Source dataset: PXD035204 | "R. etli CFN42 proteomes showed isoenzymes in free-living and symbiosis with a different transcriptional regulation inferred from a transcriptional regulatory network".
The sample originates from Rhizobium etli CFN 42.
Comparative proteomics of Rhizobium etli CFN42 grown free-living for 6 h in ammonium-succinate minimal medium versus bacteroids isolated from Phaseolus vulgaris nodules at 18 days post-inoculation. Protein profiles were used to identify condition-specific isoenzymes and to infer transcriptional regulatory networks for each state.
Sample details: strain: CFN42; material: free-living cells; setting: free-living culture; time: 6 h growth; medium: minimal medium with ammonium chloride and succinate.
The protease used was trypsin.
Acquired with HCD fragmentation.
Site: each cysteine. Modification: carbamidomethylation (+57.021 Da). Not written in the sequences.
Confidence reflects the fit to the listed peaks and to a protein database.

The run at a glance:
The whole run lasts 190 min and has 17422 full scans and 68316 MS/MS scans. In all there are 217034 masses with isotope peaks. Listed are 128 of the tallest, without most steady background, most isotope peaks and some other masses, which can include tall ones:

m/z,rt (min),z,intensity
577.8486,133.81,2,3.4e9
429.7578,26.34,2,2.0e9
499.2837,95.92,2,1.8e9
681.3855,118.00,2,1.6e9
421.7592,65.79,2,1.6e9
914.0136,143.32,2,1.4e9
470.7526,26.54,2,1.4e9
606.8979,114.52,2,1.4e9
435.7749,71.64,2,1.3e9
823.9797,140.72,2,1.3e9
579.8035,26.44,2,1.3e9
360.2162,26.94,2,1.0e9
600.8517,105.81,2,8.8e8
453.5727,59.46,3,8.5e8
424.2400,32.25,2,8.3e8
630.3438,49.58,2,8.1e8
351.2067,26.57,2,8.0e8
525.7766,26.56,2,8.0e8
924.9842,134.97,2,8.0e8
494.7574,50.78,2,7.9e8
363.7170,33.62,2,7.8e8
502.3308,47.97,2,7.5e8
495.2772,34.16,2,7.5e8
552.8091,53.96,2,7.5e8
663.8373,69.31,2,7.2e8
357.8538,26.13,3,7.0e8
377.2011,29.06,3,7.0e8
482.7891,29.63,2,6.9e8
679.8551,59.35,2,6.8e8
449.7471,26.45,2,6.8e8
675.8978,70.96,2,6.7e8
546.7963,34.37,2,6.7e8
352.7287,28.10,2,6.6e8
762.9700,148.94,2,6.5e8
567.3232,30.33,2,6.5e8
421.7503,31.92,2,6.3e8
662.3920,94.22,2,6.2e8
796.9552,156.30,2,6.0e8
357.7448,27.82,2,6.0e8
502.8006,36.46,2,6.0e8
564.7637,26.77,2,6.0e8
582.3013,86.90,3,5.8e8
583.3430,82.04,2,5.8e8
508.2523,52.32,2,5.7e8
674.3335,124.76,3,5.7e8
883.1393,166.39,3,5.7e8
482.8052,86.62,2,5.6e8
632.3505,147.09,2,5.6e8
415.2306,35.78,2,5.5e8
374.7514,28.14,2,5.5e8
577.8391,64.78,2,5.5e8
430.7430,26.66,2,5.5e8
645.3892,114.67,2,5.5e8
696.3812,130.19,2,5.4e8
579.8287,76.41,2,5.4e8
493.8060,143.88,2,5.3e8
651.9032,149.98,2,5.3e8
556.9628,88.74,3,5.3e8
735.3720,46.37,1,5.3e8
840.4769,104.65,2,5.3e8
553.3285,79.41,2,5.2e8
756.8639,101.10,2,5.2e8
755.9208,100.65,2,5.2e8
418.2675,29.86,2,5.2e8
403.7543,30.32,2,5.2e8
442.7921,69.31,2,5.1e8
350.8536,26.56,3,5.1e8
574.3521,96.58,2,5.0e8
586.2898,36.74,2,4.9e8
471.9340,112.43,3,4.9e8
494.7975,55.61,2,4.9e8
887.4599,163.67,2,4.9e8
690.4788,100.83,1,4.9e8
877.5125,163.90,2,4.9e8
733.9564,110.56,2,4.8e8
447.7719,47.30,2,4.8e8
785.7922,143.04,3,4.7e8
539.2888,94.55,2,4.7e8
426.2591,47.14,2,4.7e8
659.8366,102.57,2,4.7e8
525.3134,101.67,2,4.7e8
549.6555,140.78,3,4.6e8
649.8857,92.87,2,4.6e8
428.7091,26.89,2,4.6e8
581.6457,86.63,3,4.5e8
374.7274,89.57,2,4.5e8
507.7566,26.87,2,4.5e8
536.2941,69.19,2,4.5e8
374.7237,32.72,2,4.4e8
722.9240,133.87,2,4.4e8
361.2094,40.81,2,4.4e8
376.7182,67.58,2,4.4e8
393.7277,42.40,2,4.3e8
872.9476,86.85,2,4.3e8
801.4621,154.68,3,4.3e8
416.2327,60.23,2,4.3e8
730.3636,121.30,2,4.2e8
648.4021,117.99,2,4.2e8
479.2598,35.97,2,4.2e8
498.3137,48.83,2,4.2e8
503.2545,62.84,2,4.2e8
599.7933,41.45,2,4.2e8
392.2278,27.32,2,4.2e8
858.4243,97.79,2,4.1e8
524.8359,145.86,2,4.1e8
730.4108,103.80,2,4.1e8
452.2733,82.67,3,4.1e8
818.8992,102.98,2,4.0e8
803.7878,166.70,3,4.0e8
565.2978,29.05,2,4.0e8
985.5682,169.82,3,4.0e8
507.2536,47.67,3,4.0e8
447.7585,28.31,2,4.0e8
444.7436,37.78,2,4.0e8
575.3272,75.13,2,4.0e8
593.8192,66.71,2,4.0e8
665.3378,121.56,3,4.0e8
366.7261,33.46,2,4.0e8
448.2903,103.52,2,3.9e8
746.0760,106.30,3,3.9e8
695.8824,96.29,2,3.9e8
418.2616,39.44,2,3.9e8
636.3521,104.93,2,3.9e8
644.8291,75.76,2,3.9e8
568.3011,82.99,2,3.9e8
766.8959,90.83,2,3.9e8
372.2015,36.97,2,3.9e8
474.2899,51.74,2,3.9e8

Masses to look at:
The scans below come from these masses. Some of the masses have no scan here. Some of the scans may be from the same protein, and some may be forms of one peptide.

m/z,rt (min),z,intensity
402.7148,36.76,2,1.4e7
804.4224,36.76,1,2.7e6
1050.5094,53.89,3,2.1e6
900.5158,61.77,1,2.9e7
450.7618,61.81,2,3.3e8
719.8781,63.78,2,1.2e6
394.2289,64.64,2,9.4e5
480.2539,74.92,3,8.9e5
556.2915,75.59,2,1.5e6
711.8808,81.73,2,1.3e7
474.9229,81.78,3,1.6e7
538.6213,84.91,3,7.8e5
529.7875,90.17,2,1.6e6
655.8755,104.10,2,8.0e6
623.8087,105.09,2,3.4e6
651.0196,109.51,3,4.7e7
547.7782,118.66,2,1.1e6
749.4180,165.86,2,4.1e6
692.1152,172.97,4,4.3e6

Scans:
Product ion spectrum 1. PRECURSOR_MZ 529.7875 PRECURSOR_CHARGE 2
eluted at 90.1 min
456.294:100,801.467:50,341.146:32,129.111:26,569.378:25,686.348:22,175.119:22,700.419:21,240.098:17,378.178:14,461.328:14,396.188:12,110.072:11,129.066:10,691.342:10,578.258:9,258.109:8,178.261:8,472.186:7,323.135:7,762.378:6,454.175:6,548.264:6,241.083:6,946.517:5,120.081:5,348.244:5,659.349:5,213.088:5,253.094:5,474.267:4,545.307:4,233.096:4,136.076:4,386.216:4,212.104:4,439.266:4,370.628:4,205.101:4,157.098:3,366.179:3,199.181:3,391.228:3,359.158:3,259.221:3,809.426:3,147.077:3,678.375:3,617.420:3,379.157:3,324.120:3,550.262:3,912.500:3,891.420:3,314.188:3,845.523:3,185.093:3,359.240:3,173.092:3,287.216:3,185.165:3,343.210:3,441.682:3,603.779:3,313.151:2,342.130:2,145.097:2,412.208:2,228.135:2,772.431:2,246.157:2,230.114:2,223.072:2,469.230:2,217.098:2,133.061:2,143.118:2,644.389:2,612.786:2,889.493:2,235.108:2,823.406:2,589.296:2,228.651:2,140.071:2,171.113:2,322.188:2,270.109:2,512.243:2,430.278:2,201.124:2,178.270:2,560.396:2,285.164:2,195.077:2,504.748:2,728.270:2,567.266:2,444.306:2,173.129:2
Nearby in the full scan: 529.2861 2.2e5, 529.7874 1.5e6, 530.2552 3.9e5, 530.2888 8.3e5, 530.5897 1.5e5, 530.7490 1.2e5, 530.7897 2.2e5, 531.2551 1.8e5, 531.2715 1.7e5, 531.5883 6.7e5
Explained peaks: 175.12 = y1 +R, 246.16 = y2 +A, 359.24 = y3 +L, 456.29 = y4 +P, 228.65 = y4²⁺, 569.38 = y5 +I, 700.42 = y6 +M, 801.47 = y7 +T, 258.11 = b2 +EQ, 359.16 = b3 +T, 439.27 = y4-NH3, 912.50 = y8-NH3, 240.10 = b2-H2O, 241.08 = b2-NH3, 341.15 = b3-H2O, 342.13 = b3-NH3, 472.19 = b4-H2O, 230.11 = a2, 205.10 = int. TM-CO, 233.10 = int. TM
Top hit: EQTMIPLAR
Probability: 0.99
Next best: nothing close
From: Fatty acid desaturase protein (RHE_CH00771, Q2KC51)

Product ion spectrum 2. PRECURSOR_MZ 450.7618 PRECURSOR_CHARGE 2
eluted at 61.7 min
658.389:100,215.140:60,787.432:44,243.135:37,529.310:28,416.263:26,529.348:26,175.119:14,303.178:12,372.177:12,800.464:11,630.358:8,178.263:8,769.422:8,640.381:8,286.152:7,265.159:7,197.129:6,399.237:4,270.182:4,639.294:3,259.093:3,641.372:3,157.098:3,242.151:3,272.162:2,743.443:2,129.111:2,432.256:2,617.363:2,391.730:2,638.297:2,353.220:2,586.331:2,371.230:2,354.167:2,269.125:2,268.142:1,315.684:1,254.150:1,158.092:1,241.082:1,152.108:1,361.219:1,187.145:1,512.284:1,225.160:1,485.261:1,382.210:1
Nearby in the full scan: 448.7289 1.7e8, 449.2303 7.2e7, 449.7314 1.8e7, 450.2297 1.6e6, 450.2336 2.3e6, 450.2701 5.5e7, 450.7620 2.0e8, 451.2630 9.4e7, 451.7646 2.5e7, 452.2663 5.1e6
Explained peaks: 175.12 = y1 +R, 303.18 = y2 +Q, 416.26 = y3 +I, 529.35 = y4 +I, 658.39 = y5 +E, 787.43 = y6 +E, 243.14 = b2 +LE, 372.18 = b3 +E, 485.26 = b4 +I, 158.09 = y1-NH3, 286.15 = y2-NH3, 399.24 = y3-NH3, 640.38 = y5-H2O, 769.42 = y6-H2O, 354.17 = b3-H2O, 215.14 = a2, 241.08 = int. EE-H2O, 242.15 = int. IQ, 259.09 = int. EE
Top hit: LEEIIQR
Probability: 0.99
Next best: nothing close
From: Malate dehydrogenase (mdh, Q2K3E9)

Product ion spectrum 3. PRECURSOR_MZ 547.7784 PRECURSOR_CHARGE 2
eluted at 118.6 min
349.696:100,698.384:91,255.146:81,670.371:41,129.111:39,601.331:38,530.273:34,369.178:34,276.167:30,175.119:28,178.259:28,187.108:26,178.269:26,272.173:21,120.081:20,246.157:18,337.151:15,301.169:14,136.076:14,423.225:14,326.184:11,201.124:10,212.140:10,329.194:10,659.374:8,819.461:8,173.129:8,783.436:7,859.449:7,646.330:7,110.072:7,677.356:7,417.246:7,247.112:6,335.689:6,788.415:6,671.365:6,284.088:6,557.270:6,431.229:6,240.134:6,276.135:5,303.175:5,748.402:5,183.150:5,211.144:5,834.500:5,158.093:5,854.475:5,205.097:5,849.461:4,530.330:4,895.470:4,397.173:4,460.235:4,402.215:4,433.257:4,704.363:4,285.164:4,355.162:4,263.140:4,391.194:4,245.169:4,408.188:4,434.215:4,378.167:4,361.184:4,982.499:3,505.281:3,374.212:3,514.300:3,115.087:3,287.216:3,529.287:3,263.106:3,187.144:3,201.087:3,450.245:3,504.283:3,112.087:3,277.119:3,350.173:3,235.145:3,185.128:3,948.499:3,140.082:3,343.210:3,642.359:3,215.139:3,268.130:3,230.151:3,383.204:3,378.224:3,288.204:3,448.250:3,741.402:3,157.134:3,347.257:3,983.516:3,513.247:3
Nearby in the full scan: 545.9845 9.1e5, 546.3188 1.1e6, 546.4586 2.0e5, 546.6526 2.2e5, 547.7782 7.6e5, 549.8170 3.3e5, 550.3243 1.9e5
Explained peaks: 175.12 = y1 +R, 276.17 = y2 +T, 391.19 = y3 +D, 504.28 = y4 +L, 601.33 = y5 +P, 301.17 = y5²⁺, 698.38 = y6 +P, 349.70 = y6²⁺, 983.52 = y9 +GDI, 284.09 = b3 +[Gln->pyro-Glu]-QGD, 397.17 = b4 +I, 704.36 = b7 +PPL, 158.09 = y1-NH3, 369.18 = a4, 423.23 = int. DIPP, 112.09 = immonium R-NH3
Top hit: [Gln->pyro-Glu]-QGDIPPLDTR
Probability: 0.99
Next best: nothing close
From: histidine kinase (RHE_CH02326, Q2K7T0)
Likely interfering peptide: SSRPEILAEEIIER, charge 3, m/z 547.97; its peaks: 417.25 = y3, 530.33 = y4, 557.27 = b5, 659.37 = y5, 783.44 = b7, 788.42 = y6, 854.48 = b8, 859.45 = y7

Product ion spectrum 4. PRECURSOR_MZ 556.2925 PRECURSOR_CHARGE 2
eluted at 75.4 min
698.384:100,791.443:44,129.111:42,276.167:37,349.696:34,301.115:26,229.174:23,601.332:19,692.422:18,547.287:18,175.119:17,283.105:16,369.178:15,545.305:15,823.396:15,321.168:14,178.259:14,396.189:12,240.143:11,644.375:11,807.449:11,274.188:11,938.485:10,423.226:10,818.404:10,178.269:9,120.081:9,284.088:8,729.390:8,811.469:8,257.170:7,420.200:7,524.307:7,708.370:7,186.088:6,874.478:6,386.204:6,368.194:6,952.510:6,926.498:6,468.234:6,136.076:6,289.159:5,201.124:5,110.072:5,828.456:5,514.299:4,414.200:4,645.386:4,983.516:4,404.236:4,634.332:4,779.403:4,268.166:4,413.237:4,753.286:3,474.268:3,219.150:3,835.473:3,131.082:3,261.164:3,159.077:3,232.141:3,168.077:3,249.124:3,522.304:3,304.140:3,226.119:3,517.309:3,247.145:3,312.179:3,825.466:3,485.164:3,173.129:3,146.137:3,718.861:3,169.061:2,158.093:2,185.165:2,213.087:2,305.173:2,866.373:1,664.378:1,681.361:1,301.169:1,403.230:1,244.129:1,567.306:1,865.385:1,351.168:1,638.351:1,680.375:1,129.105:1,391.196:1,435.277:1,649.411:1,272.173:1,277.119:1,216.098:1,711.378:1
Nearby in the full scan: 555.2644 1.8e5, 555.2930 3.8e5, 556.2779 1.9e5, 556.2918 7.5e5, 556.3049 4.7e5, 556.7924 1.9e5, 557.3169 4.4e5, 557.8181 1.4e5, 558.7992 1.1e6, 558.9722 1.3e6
Relative to scan 3, the neutral mass is about 17.03 Da heavier. The peaks in common include scan 3's y1, y2, y3, y5, y5²⁺, y6, y6²⁺ and y9. Moved by the same mass: scan 3's b3 to 301.12, b4 to 414.20.
Explained peaks: 175.12 = y1 +R, 276.17 = y2 +T, 391.20 = y3 +D, 601.33 = y5 +PL, 301.17 = y5²⁺, 698.38 = y6 +P, 349.70 = y6²⁺, 811.47 = y7 +I, 926.50 = y8 +D, 983.52 = y9 +G, 186.09 = b2 +QG, 301.12 = b3 +D, 414.20 = b4 +I, 680.38 = y6-H2O, 681.36 = y6-NH3, 168.08 = b2-H2O, 169.06 = b2-NH3, 283.11 = b3-H2O, 284.09 = b3-NH3, 396.19 = b4-H2O, 818.40 = b8-H2O, 158.09 = a2, 386.20 = a4, 547.29 = p-H2O²⁺, 423.23 = int. DIPP
Top hit: QGDIPPLDTR
Probability: 0.99
Next best: nothing close
From: histidine kinase (RHE_CH02326, Q2K7T0)

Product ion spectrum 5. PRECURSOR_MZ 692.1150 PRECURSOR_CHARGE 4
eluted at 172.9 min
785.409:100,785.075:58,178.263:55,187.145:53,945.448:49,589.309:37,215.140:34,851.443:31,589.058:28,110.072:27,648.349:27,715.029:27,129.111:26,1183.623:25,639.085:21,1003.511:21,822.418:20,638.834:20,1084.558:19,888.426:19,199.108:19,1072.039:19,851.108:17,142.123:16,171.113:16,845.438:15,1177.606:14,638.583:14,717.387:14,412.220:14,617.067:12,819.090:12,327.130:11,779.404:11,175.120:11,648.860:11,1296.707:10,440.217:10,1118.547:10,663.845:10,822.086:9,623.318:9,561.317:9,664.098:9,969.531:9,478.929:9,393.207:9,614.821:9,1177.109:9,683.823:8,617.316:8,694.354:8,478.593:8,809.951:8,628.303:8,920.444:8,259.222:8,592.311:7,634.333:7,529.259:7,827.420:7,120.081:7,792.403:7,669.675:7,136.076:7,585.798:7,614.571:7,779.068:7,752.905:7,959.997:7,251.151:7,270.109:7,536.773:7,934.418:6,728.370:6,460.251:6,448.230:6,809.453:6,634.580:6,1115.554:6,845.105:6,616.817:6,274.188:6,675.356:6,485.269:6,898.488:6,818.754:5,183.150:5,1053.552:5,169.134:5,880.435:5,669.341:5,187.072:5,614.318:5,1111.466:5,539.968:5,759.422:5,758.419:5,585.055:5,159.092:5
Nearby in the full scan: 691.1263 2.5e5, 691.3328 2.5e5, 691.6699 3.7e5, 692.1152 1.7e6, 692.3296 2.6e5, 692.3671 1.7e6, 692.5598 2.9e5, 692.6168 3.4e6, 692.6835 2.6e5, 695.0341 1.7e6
Explained peaks: 175.12 = y1 +R, 448.23 = y3 +WS, 561.32 = y4 +L, 648.35 = y5 +S, 785.41 = y6 +H, 393.21 = y6²⁺, 898.49 = y7 +L, 969.53 = y8 +A, 485.27 = y8²⁺, 1084.56 = y9 +D, 1183.62 = y10 +V, 592.31 = y10²⁺, 1296.71 = y11 +L, 648.86 = y11²⁺, 717.39 = y12²⁺ +H, 478.59 = y12³⁺, 752.91 = y13²⁺ +A, 809.45 = y14²⁺ +I, 539.97 = y14³⁺, 960.00 = y17²⁺ +DAD, 1003.51 = y18²⁺ +S, 669.34 = y18³⁺, 1072.04 = y19²⁺ +H, 715.03 = y19³⁺, 1177.11 = y21²⁺ +PL, 785.08 = y21³⁺, 818.75 = y22³⁺ +T, 614.32 = y22⁴⁺, 851.11 = y23³⁺ +P, 638.58 = y23⁴⁺, 663.85 = y24⁴⁺ +T, 215.14 = b2 +IT, 623.32 = b18³⁺, 187.15 = a2, 171.11 = int. TP-CO, 187.07 = int. DA, 199.11 = int. TP, 251.15 = int. LH, 110.07 = immonium H, 159.09 = immonium W, 478.93 = y12³⁺ isotope, 614.57 = y22⁴⁺ isotope, 614.82 = y22⁴⁺ 2nd isotope, 638.83 = y23⁴⁺ isotope, 639.09 = y23⁴⁺ 2nd isotope, 664.10 = y24⁴⁺ isotope, 669.68 = y18³⁺ isotope, 809.95 = y14²⁺ isotope, 819.09 = y22³⁺ isotope, 851.44 = y23³⁺ isotope, 1177.61 = y21²⁺ isotope
Top hit: ITPTPLHSDADIAHLVDALHSLWSR
Probability: 0.99
Next best: nothing close
From: 5-aminolevulinate synthase (hemAf, Q2JYF7)

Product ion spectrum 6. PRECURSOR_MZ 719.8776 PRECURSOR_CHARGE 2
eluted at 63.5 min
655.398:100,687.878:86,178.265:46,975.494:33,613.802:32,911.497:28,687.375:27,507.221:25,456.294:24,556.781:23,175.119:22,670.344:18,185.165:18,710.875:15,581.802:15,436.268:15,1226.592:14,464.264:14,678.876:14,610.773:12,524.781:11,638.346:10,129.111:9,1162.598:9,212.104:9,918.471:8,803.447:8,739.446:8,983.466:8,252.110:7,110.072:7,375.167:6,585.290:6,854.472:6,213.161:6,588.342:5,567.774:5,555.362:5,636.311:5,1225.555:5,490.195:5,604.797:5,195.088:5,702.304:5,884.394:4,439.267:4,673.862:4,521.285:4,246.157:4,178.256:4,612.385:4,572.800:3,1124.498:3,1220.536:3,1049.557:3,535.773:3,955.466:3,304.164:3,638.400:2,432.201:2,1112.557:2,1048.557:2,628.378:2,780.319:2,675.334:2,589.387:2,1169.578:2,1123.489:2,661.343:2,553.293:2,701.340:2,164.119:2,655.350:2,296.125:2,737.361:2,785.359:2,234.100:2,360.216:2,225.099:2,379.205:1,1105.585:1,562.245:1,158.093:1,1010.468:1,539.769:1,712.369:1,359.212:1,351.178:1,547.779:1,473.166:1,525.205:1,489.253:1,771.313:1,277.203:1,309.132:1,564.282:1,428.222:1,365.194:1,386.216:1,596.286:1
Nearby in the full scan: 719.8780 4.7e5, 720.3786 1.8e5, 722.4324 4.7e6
Explained peaks: 175.12 = y1 +R, 246.16 = y2 +A, 456.29 = y4 +PL, 555.36 = y5 +V, 803.45 = y7 +TM[Oxidation], 918.47 = y8 +D, 975.49 = y9 +G, 1112.56 = y10 +H, 556.78 = y10²⁺, 1169.58 = y11 +G, 585.29 = y11²⁺, 1226.59 = y12 +G, 613.80 = y12²⁺, 670.34 = y13²⁺ +L, 213.16 = b2 +VL, 464.26 = b5 +GGH, 521.29 = b6 +G, 636.31 = b7 +D, 737.36 = b8 +T, 884.39 = b9 +M[Oxidation], 983.47 = b10 +V, 158.09 = y1-NH3, 439.27 = y4-NH3, 638.40 = y6-CH4SO, 739.45 = y7-CH4SO, 854.47 = y8-CH4SO, 911.50 = y9-CH4SO, 1048.56 = y10-CH4SO, 524.78 = y10-CH4SO²⁺, 547.78 = y10-H2O²⁺, 553.29 = y11-CH4SO²⁺, 1162.60 = y12-CH4SO, 581.80 = y12-CH4SO²⁺, 604.80 = y12-H2O²⁺, 638.35 = y13-CH4SO²⁺, 661.34 = y13-H2O²⁺, 185.17 = a2, 436.27 = a5, 955.47 = a10, 687.88 = p-CH4SO²⁺, 710.88 = p-H2O²⁺, 252.11 = int. GGH, 309.13 = int. GGHG, 365.19 = int. LGGH, 110.07 = immonium H
Top hit: VLGGHGDTM[Oxidation]VPLAR
Probability: 0.99
Next best: nothing close
From: Malate dehydrogenase (mdh, Q2K3E9)

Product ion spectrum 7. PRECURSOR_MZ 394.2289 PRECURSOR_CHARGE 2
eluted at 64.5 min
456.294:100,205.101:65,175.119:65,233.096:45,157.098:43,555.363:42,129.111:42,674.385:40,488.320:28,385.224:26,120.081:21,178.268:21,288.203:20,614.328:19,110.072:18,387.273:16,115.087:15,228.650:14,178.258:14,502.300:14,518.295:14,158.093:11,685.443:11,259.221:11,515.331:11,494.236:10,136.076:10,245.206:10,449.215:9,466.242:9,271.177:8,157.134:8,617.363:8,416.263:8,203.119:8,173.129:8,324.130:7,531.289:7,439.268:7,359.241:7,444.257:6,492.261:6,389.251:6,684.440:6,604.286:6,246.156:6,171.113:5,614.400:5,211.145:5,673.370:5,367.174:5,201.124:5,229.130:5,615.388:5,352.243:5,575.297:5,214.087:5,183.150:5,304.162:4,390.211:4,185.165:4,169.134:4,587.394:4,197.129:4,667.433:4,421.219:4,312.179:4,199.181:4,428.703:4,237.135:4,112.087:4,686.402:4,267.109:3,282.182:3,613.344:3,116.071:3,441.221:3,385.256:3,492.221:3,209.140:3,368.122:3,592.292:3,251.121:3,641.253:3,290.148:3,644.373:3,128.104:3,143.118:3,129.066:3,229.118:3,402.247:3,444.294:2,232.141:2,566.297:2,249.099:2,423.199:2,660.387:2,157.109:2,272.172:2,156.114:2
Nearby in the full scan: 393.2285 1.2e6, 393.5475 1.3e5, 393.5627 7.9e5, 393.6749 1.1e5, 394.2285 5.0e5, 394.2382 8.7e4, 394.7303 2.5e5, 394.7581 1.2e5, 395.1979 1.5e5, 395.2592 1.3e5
Against scan 6, the neutral mass is about 651.30 Da lighter. Recurring here: that scan's y1, y2, y4 and y5. Shifted by that mass: that scan's b9 to 233.10 (b2 here).
Explained peaks: 175.12 = y1 +R, 246.16 = y2 +A, 359.24 = y3 +L, 456.29 = y4 +P, 228.65 = y4²⁺, 555.36 = y5 +V, 686.40 = y6 +M, 233.10 = b2 +TM, 613.34 = b6, 157.11 = y1-H2O, 158.09 = y1-NH3, 229.13 = y2-NH3, 439.27 = y4-NH3, 205.10 = a2, 385.22 = p-H2O²⁺, 282.18 = int. PLA, 112.09 = immonium R-NH3
Top hit: TMVPLAR
Probability: 0.99
Next best: nothing close
From: Malate dehydrogenase (mdh, Q2K3E9)

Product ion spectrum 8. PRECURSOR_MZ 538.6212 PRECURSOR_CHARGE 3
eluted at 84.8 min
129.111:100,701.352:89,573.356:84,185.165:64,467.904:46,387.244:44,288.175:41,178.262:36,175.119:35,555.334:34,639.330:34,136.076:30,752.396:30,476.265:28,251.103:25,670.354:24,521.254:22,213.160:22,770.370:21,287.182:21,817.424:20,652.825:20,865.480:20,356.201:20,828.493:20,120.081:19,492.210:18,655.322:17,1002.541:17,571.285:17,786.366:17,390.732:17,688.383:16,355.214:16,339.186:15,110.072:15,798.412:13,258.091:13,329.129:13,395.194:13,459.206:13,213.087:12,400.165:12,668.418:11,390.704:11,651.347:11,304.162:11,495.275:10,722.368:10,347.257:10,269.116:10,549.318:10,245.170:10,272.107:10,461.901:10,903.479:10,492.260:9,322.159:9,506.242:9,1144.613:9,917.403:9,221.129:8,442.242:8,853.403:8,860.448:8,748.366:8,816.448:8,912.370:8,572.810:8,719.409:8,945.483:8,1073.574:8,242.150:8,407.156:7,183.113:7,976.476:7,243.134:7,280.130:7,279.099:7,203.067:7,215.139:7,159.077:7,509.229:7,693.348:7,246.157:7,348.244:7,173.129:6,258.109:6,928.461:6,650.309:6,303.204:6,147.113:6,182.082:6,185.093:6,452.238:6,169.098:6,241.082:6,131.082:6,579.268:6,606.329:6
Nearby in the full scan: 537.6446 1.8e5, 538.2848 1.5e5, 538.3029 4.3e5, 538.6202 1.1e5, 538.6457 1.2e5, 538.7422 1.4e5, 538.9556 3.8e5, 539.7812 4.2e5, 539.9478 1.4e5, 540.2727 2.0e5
Explained peaks: 147.11 = y1 +K, 303.20 = y3 +GV, 651.35 = y6 +GQY, 752.40 = y7 +T, 865.48 = y8 +L, 1002.54 = y9 +H, 1073.57 = y10 +A, 1144.61 = y11 +A, 572.81 = y11²⁺, 652.83 = y12²⁺ +C, 701.35 = y13²⁺ +P, 467.90 = y13³⁺, 213.16 = b2 +VL, 452.24 = b4-H2O, 185.17 = a2, 329.13 = int. PCA, 400.17 = int. PCAA, 650.31 = int. PCAAHL, 110.07 = immonium H, 136.08 = immonium Y
Top hit: VLPCAAHLTGQYGVK
Probability: 0.99
Next best: nothing close
From: Malate dehydrogenase (mdh, Q2K3E9)

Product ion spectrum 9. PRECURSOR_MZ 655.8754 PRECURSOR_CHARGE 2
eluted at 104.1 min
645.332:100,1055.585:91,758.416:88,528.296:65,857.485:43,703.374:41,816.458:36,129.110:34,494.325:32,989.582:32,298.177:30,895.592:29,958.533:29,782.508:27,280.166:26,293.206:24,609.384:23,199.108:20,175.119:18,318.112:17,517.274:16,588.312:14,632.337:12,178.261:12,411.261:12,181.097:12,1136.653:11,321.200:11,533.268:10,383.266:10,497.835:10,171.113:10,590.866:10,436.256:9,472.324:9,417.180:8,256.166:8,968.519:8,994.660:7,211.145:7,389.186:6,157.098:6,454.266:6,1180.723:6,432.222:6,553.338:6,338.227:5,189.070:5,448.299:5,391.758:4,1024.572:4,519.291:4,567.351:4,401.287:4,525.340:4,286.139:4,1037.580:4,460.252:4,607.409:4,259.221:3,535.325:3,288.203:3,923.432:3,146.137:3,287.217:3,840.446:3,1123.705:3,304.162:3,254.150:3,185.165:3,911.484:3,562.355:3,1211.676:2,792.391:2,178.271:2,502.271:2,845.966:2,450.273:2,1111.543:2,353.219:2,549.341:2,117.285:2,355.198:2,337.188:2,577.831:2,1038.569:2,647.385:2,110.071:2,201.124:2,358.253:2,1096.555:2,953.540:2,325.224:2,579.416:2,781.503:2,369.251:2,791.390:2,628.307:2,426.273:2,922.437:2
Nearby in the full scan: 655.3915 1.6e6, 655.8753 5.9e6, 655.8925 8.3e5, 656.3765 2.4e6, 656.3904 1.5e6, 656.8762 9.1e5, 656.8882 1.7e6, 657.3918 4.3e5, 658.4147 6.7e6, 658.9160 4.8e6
Explained peaks: 175.12 = y1 +R, 304.16 = y2 +E, 460.25 = y4 +GV, 517.27 = y5 +G, 588.31 = y6 +A, 645.33 = y7 +G, 758.42 = y8 +I, 857.49 = y9 +V, 958.53 = y10 +T, 1055.59 = y11 +P, 528.30 = y11²⁺, 577.83 = y12²⁺ +V, 1211.68 = y13 +G, 157.10 = b2 +VG, 256.17 = b3 +V, 353.22 = b4 +P, 454.27 = b5 +T, 553.34 = b6 +V, 628.31 = y7-NH3, 1037.58 = y11-H2O, 1038.57 = y11-NH3, 519.29 = y11-H2O²⁺, 436.26 = b5-H2O, 535.33 = b6-H2O, 989.58 = b12-H2O, 325.22 = a4, 426.27 = a5, 525.34 = a6, 171.11 = int. IG, 181.10 = int. PT-H2O, 199.11 = int. PT, 201.12 = int. TV, 254.15 = int. GVP, 280.17 = int. VPT-H2O, 286.14 = int. GVE, 298.18 = int. VPT, 355.20 = int. GVPT, 411.26 = int. PTVI
Top hit: VGVPTVIGAGGVER
Probability: 0.99
Next best: nothing close
From: Malate dehydrogenase (mdh, Q2K3E9)

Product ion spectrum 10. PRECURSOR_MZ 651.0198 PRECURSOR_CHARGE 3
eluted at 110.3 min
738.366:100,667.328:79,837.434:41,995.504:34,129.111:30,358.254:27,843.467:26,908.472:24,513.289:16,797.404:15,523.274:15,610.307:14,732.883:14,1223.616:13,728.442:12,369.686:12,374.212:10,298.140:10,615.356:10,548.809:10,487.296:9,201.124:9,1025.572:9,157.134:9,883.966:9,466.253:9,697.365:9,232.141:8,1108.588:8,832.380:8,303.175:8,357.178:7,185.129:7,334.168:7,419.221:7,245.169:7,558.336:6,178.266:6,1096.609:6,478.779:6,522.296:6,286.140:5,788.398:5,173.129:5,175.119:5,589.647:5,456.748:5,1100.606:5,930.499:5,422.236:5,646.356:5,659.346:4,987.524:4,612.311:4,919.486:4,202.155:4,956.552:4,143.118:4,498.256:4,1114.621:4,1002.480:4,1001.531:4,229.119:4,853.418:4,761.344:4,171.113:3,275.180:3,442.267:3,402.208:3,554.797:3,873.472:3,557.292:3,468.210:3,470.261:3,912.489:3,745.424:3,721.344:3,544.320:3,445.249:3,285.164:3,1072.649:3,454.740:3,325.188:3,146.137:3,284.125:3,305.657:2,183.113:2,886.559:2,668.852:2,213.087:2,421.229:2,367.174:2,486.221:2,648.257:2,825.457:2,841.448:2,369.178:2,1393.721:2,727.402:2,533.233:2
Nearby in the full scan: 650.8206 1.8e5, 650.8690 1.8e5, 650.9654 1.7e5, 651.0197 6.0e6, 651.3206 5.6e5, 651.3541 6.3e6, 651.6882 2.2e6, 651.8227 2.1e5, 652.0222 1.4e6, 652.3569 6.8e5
Explained peaks: 175.12 = y1 +R, 305.66 = y6²⁺, 853.42 = y8 +DK, 995.50 = y10 +AA, 498.26 = y10²⁺, 1108.59 = y11 +L, 554.80 = y11²⁺, 1393.72 = y13 +VW, 697.37 = y13²⁺, 185.13 = b2 +AL, 841.45 = b9, 1025.57 = b11 +LA, 1096.61 = b12 +A, 930.50 = y19-H2O²⁺, 157.13 = a2
Top hit: ALSGGIGVWLAADKYGGSAR with an M+2 precursor
Probability: 0.40
Next best: nothing close
From: Fatty acid desaturase protein (RHE_CH00771, Q2KC51), if the peptide is right

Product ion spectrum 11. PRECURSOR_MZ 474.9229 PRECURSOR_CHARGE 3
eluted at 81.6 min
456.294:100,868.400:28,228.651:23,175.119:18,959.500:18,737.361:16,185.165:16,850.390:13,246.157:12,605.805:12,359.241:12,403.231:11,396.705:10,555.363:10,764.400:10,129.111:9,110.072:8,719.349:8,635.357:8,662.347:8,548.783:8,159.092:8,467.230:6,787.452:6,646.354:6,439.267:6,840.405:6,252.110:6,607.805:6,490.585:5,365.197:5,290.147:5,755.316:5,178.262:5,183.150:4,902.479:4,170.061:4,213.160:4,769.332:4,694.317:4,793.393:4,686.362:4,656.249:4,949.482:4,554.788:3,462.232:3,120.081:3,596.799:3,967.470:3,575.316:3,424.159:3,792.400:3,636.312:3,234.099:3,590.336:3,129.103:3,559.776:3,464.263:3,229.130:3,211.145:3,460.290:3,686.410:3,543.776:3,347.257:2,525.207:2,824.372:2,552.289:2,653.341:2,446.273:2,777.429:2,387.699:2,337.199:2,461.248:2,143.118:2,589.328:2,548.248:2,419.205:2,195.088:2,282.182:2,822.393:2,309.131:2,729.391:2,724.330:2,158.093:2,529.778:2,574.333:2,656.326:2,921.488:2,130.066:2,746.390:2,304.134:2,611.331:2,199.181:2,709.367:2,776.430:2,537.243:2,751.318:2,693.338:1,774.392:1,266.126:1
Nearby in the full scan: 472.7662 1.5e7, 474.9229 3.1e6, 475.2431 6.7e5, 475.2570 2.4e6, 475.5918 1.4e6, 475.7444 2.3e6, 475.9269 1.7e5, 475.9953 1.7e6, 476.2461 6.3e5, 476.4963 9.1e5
Against scan 6, this peptide measures about 15.99 Da lighter. Recurring here: that scan's b2, b5, b7, b8, y1, y2, y4 and y5. Moved by the same mass: scan 6's b9 to 868.40, b10 to 967.47, y7 to 787.45, y8 to 902.48, y9 to 959.50.
Explained peaks: 175.12 = y1 +R, 246.16 = y2 +A, 359.24 = y3 +L, 456.29 = y4 +P, 228.65 = y4²⁺, 555.36 = y5 +V, 686.41 = y6 +M, 787.45 = y7 +T, 902.48 = y8 +D, 959.50 = y9 +G, 548.78 = y10²⁺ +H, 605.81 = y12²⁺ +GG, 662.35 = y13²⁺ +L, 213.16 = b2 +VL, 464.26 = b5 +GGH, 636.31 = b7 +GD, 737.36 = b8 +T, 868.40 = b9 +M, 967.47 = b10 +V, 158.09 = y1-NH3, 229.13 = y2-NH3, 439.27 = y4-NH3, 596.80 = y12-H2O²⁺, 653.34 = y13-H2O²⁺, 719.35 = b8-H2O, 850.39 = b9-H2O, 185.17 = a2, 709.37 = a8, 840.41 = a9, 183.15 = int. PL-CO, 195.09 = int. GH, 211.15 = int. PL, 252.11 = int. GGH, 282.18 = int. PLA, 309.13 = int. GGHG, 365.20 = int. LGGH, 110.07 = immonium H
Top hit: VLGGHGDTMVPLAR
Probability: 0.99
Next best: nothing close
From: Malate dehydrogenase (mdh, Q2K3E9)

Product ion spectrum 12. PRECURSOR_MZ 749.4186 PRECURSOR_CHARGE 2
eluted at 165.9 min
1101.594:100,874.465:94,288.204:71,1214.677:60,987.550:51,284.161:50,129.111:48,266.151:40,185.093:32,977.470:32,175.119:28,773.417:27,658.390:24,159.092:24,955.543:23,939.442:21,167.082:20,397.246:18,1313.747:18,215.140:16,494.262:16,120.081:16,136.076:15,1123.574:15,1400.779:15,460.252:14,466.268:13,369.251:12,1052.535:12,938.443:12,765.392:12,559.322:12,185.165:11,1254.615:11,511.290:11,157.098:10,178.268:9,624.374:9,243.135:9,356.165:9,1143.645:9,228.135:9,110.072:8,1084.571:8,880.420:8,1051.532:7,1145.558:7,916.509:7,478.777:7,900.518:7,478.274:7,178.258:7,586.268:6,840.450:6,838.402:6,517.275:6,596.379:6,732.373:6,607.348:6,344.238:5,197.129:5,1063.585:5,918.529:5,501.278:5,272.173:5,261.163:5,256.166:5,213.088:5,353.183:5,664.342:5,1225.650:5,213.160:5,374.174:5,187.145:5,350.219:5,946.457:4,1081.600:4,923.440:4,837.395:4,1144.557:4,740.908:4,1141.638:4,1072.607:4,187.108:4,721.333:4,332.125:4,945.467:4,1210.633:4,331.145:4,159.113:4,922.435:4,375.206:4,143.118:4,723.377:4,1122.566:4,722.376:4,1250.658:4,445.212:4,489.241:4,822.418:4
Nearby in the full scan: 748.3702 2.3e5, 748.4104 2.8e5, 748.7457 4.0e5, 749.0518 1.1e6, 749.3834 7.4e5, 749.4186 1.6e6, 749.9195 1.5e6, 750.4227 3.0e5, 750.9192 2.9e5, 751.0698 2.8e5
Explained peaks: 175.12 = y1 +R, 288.20 = y2 +L, 460.25 = y4 +GD, 559.32 = y5 +V, 658.39 = y6 +V, 773.42 = y7 +D, 874.47 = y8 +T, 987.55 = y9 +L, 1101.59 = y10 +N, 1214.68 = y11 +L, 1313.75 = y12 +V, 1400.78 = y13 +S, 185.09 = b2 +PS, 284.16 = b3 +V, 397.25 = b4 +L, 511.29 = b5 +N, 624.37 = b6 +L, 840.45 = b8 +TD, 1210.63 = b12, 1084.57 = y10-NH3, 167.08 = b2-H2O, 266.15 = b3-H2O, 494.26 = b5-NH3, 607.35 = b6-NH3, 157.10 = a2, 256.17 = a3, 369.25 = a4, 596.38 = a6, 740.91 = p-NH3²⁺, 159.11 = int. SV-CO, 185.17 = int. VL-CO, 187.11 = int. SV, 187.15 = int. LT-CO, 197.13 = int. LT-H2O, 213.16 = int. VL, 215.14 = int. LT, 228.14 = int. LN
Top hit: PSVLNLTDVVGDLR
Probability: 0.99
Next best: nothing close
From: histidine kinase (RHE_CH02326, Q2K7T0)

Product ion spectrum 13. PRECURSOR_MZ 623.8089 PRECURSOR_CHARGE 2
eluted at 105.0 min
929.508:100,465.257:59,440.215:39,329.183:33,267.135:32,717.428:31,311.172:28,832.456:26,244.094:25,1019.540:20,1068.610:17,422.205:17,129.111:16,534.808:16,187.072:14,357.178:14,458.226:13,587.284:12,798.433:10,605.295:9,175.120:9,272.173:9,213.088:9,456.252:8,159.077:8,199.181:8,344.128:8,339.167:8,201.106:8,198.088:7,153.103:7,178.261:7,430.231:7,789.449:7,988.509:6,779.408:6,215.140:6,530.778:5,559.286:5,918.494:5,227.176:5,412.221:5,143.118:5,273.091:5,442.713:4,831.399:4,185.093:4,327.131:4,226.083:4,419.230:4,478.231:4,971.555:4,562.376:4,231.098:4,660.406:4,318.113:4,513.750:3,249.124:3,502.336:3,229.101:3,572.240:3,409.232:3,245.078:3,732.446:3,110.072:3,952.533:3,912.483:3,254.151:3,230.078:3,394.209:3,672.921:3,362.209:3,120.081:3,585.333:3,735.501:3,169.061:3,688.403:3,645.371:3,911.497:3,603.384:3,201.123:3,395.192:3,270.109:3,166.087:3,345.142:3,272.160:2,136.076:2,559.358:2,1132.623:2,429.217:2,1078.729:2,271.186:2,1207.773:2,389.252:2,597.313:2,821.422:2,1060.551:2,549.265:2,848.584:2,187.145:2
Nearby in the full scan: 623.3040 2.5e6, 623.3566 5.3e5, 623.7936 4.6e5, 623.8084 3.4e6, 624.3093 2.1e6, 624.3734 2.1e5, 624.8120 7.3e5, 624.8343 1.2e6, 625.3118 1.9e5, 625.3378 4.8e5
Explained peaks: 175.12 = y1 +R, 389.25 = y3 +TL, 502.34 = y4 +L, 603.38 = y5 +T, 660.41 = y6 +G, 717.43 = y7 +G, 832.46 = y8 +D, 929.51 = y9 +P, 465.26 = y9²⁺, 1060.55 = y10 +M, 530.78 = y10²⁺, 187.07 = b2 +DA, 318.11 = b3 +M, 911.50 = y9-H2O, 912.48 = y9-NH3, 456.25 = y9-H2O²⁺, 169.06 = b2-H2O, 159.08 = a2, 230.08 = int. DGG, 254.15 = int. GTL-H2O, 270.11 = int. PDG, 272.16 = int. GTL, 327.13 = int. PDGG, 329.18 = int. GGTL, 344.13 = int. MPD
Top hit: DAMPDGGTLTLR
Probability: 0.99
Next best: nothing close
From: histidine kinase (RHE_CH02326, Q2K7T0)

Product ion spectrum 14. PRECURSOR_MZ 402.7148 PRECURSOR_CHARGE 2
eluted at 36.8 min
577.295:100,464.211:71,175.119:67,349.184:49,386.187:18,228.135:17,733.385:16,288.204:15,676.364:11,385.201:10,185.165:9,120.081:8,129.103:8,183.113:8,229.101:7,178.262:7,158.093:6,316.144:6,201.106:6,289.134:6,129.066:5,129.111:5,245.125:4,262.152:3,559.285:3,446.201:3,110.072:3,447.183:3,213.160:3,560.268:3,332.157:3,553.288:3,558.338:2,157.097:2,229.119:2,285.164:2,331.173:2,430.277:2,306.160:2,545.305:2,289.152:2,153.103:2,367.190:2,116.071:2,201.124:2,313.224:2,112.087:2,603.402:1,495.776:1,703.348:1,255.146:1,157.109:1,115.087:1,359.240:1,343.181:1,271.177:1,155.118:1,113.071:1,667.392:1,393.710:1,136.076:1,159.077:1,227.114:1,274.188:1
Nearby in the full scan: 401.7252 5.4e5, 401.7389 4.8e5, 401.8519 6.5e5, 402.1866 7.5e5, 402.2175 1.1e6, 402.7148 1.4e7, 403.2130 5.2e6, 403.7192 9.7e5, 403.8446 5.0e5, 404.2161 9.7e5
Explained peaks: 175.12 = y1 +R, 262.15 = y2 +S, 349.18 = y3 +S, 464.21 = y4 +D, 577.30 = y5 +L, 289.15 = y5²⁺, 676.36 = y6 +V, 733.39 = y7 +G, 129.07 = b2 +AG, 228.14 = b3 +V, 157.11 = y1-H2O, 158.09 = y1-NH3, 245.13 = y2-NH3, 331.17 = y3-H2O, 332.16 = y3-NH3, 446.20 = y4-H2O, 447.18 = y4-NH3, 559.29 = y5-H2O, 560.27 = y5-NH3, 393.71 = p-H2O²⁺, 129.10 = int. GV-CO, 157.10 = int. GV, 185.17 = int. VL-CO, 201.12 = int. LD-CO, 213.16 = int. VL, 229.12 = int. LD, 112.09 = immonium R-NH3
Top hit: AGVLDSSR
Probability: 0.99
Next best: nothing close
From: Malate dehydrogenase (mdh, Q2K3E9)

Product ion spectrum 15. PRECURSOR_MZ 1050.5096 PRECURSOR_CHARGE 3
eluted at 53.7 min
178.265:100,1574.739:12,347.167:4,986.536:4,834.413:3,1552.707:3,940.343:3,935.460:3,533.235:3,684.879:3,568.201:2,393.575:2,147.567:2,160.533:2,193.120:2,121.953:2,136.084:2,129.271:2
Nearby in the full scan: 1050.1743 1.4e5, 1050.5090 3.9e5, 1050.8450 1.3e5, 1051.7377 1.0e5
Explained peaks: -
Top hit: no reliable match

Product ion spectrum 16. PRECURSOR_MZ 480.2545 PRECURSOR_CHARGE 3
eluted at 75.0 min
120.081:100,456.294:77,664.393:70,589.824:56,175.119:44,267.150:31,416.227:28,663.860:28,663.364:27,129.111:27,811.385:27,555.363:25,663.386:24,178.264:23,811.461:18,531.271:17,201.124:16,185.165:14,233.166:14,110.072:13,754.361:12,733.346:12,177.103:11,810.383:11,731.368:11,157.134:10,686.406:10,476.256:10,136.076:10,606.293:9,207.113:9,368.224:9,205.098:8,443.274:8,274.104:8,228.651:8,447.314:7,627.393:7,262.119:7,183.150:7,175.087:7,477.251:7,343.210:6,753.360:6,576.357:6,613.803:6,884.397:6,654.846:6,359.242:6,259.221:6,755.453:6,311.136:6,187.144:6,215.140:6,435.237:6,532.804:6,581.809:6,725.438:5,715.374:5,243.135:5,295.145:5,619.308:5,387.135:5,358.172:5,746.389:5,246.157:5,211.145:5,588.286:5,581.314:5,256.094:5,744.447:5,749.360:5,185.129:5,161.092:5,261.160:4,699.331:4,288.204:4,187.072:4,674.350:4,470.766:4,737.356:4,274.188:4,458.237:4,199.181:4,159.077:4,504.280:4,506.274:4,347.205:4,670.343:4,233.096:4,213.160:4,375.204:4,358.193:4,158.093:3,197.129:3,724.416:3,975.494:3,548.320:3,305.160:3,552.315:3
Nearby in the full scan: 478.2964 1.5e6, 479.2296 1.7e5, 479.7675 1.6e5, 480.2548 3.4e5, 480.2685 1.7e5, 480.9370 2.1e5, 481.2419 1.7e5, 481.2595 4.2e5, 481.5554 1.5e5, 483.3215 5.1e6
The same neutral mass as scan 6, in a different charge state, but 12 min later. Recurring here: that scan's b9, y1, y2, y4, y5, y9, y12²⁺ and y13²⁺.
Explained peaks: 175.12 = y1 +R, 246.16 = y2 +A, 359.24 = y3 +L, 456.29 = y4 +P, 228.65 = y4²⁺, 555.36 = y5 +V, 975.49 = y9, 613.80 = y12²⁺ +GGH, 670.34 = y13²⁺ +L, 213.16 = b2 +VL, 737.36 = b8, 884.40 = b9 +M[Oxidation], 158.09 = y1-NH3, 185.17 = a2, 110.07 = immonium H
Top hit: VLGGHGDTM[Oxidation]VPLAR
Probability: 0.99
Next best: nothing close
From: Malate dehydrogenase (mdh, Q2K3E9)

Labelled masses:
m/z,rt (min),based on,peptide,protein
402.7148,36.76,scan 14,AGVLDSSR,mdh
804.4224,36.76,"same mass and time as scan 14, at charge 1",AGVLDSSR,mdh
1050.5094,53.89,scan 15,unlabelled,-
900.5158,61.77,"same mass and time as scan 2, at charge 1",LEEIIQR,mdh
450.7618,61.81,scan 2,LEEIIQR,mdh
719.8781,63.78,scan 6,VLGGHGDTM[Oxidation]VPLAR,mdh
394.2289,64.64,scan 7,TMVPLAR,mdh
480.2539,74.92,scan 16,VLGGHGDTM[Oxidation]VPLAR,mdh
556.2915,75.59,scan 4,QGDIPPLDTR,histidine kinase (Q2K7T0)
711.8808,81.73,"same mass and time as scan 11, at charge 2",VLGGHGDTMVPLAR,mdh
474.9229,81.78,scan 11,VLGGHGDTMVPLAR,mdh
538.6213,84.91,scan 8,VLPCAAHLTGQYGVK,mdh
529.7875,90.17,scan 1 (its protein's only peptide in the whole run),EQTMIPLAR,Fatty acid desaturase protein (Q2KC51) (rests on one peptide)
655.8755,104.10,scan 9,VGVPTVIGAGGVER,mdh
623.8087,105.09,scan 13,DAMPDGGTLTLR,histidine kinase (Q2K7T0)
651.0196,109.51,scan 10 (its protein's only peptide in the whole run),ALSGGIGVWLAADKYGGSAR with an M+2 precursor (only a guess),"Fatty acid desaturase protein (Q2KC51), if the peptide is right (rests on one peptide)"
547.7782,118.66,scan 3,[Gln->pyro-Glu]-QGDIPPLDTR,histidine kinase (Q2K7T0)
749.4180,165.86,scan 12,PSVLNLTDVVGDLR,histidine kinase (Q2K7T0)
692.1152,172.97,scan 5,ITPTPLHSDADIAHLVDALHSLWSR,hemAf

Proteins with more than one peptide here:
- Scans 2, 6, 7, 8, 9, 11, 14 and 16: 6 peptides of Malate dehydrogenase (mdh, Q2K3E9). These scans cover residues 145-152, 172-185, 208-214, 253-267 and 271-284 of its 320 residues.
- Scans 3, 4, 12 and 13: 3 peptides of histidine kinase (RHE_CH02326, Q2K7T0). These scans cover residues 417-426, 547-560 and 605-616 of its 867 residues.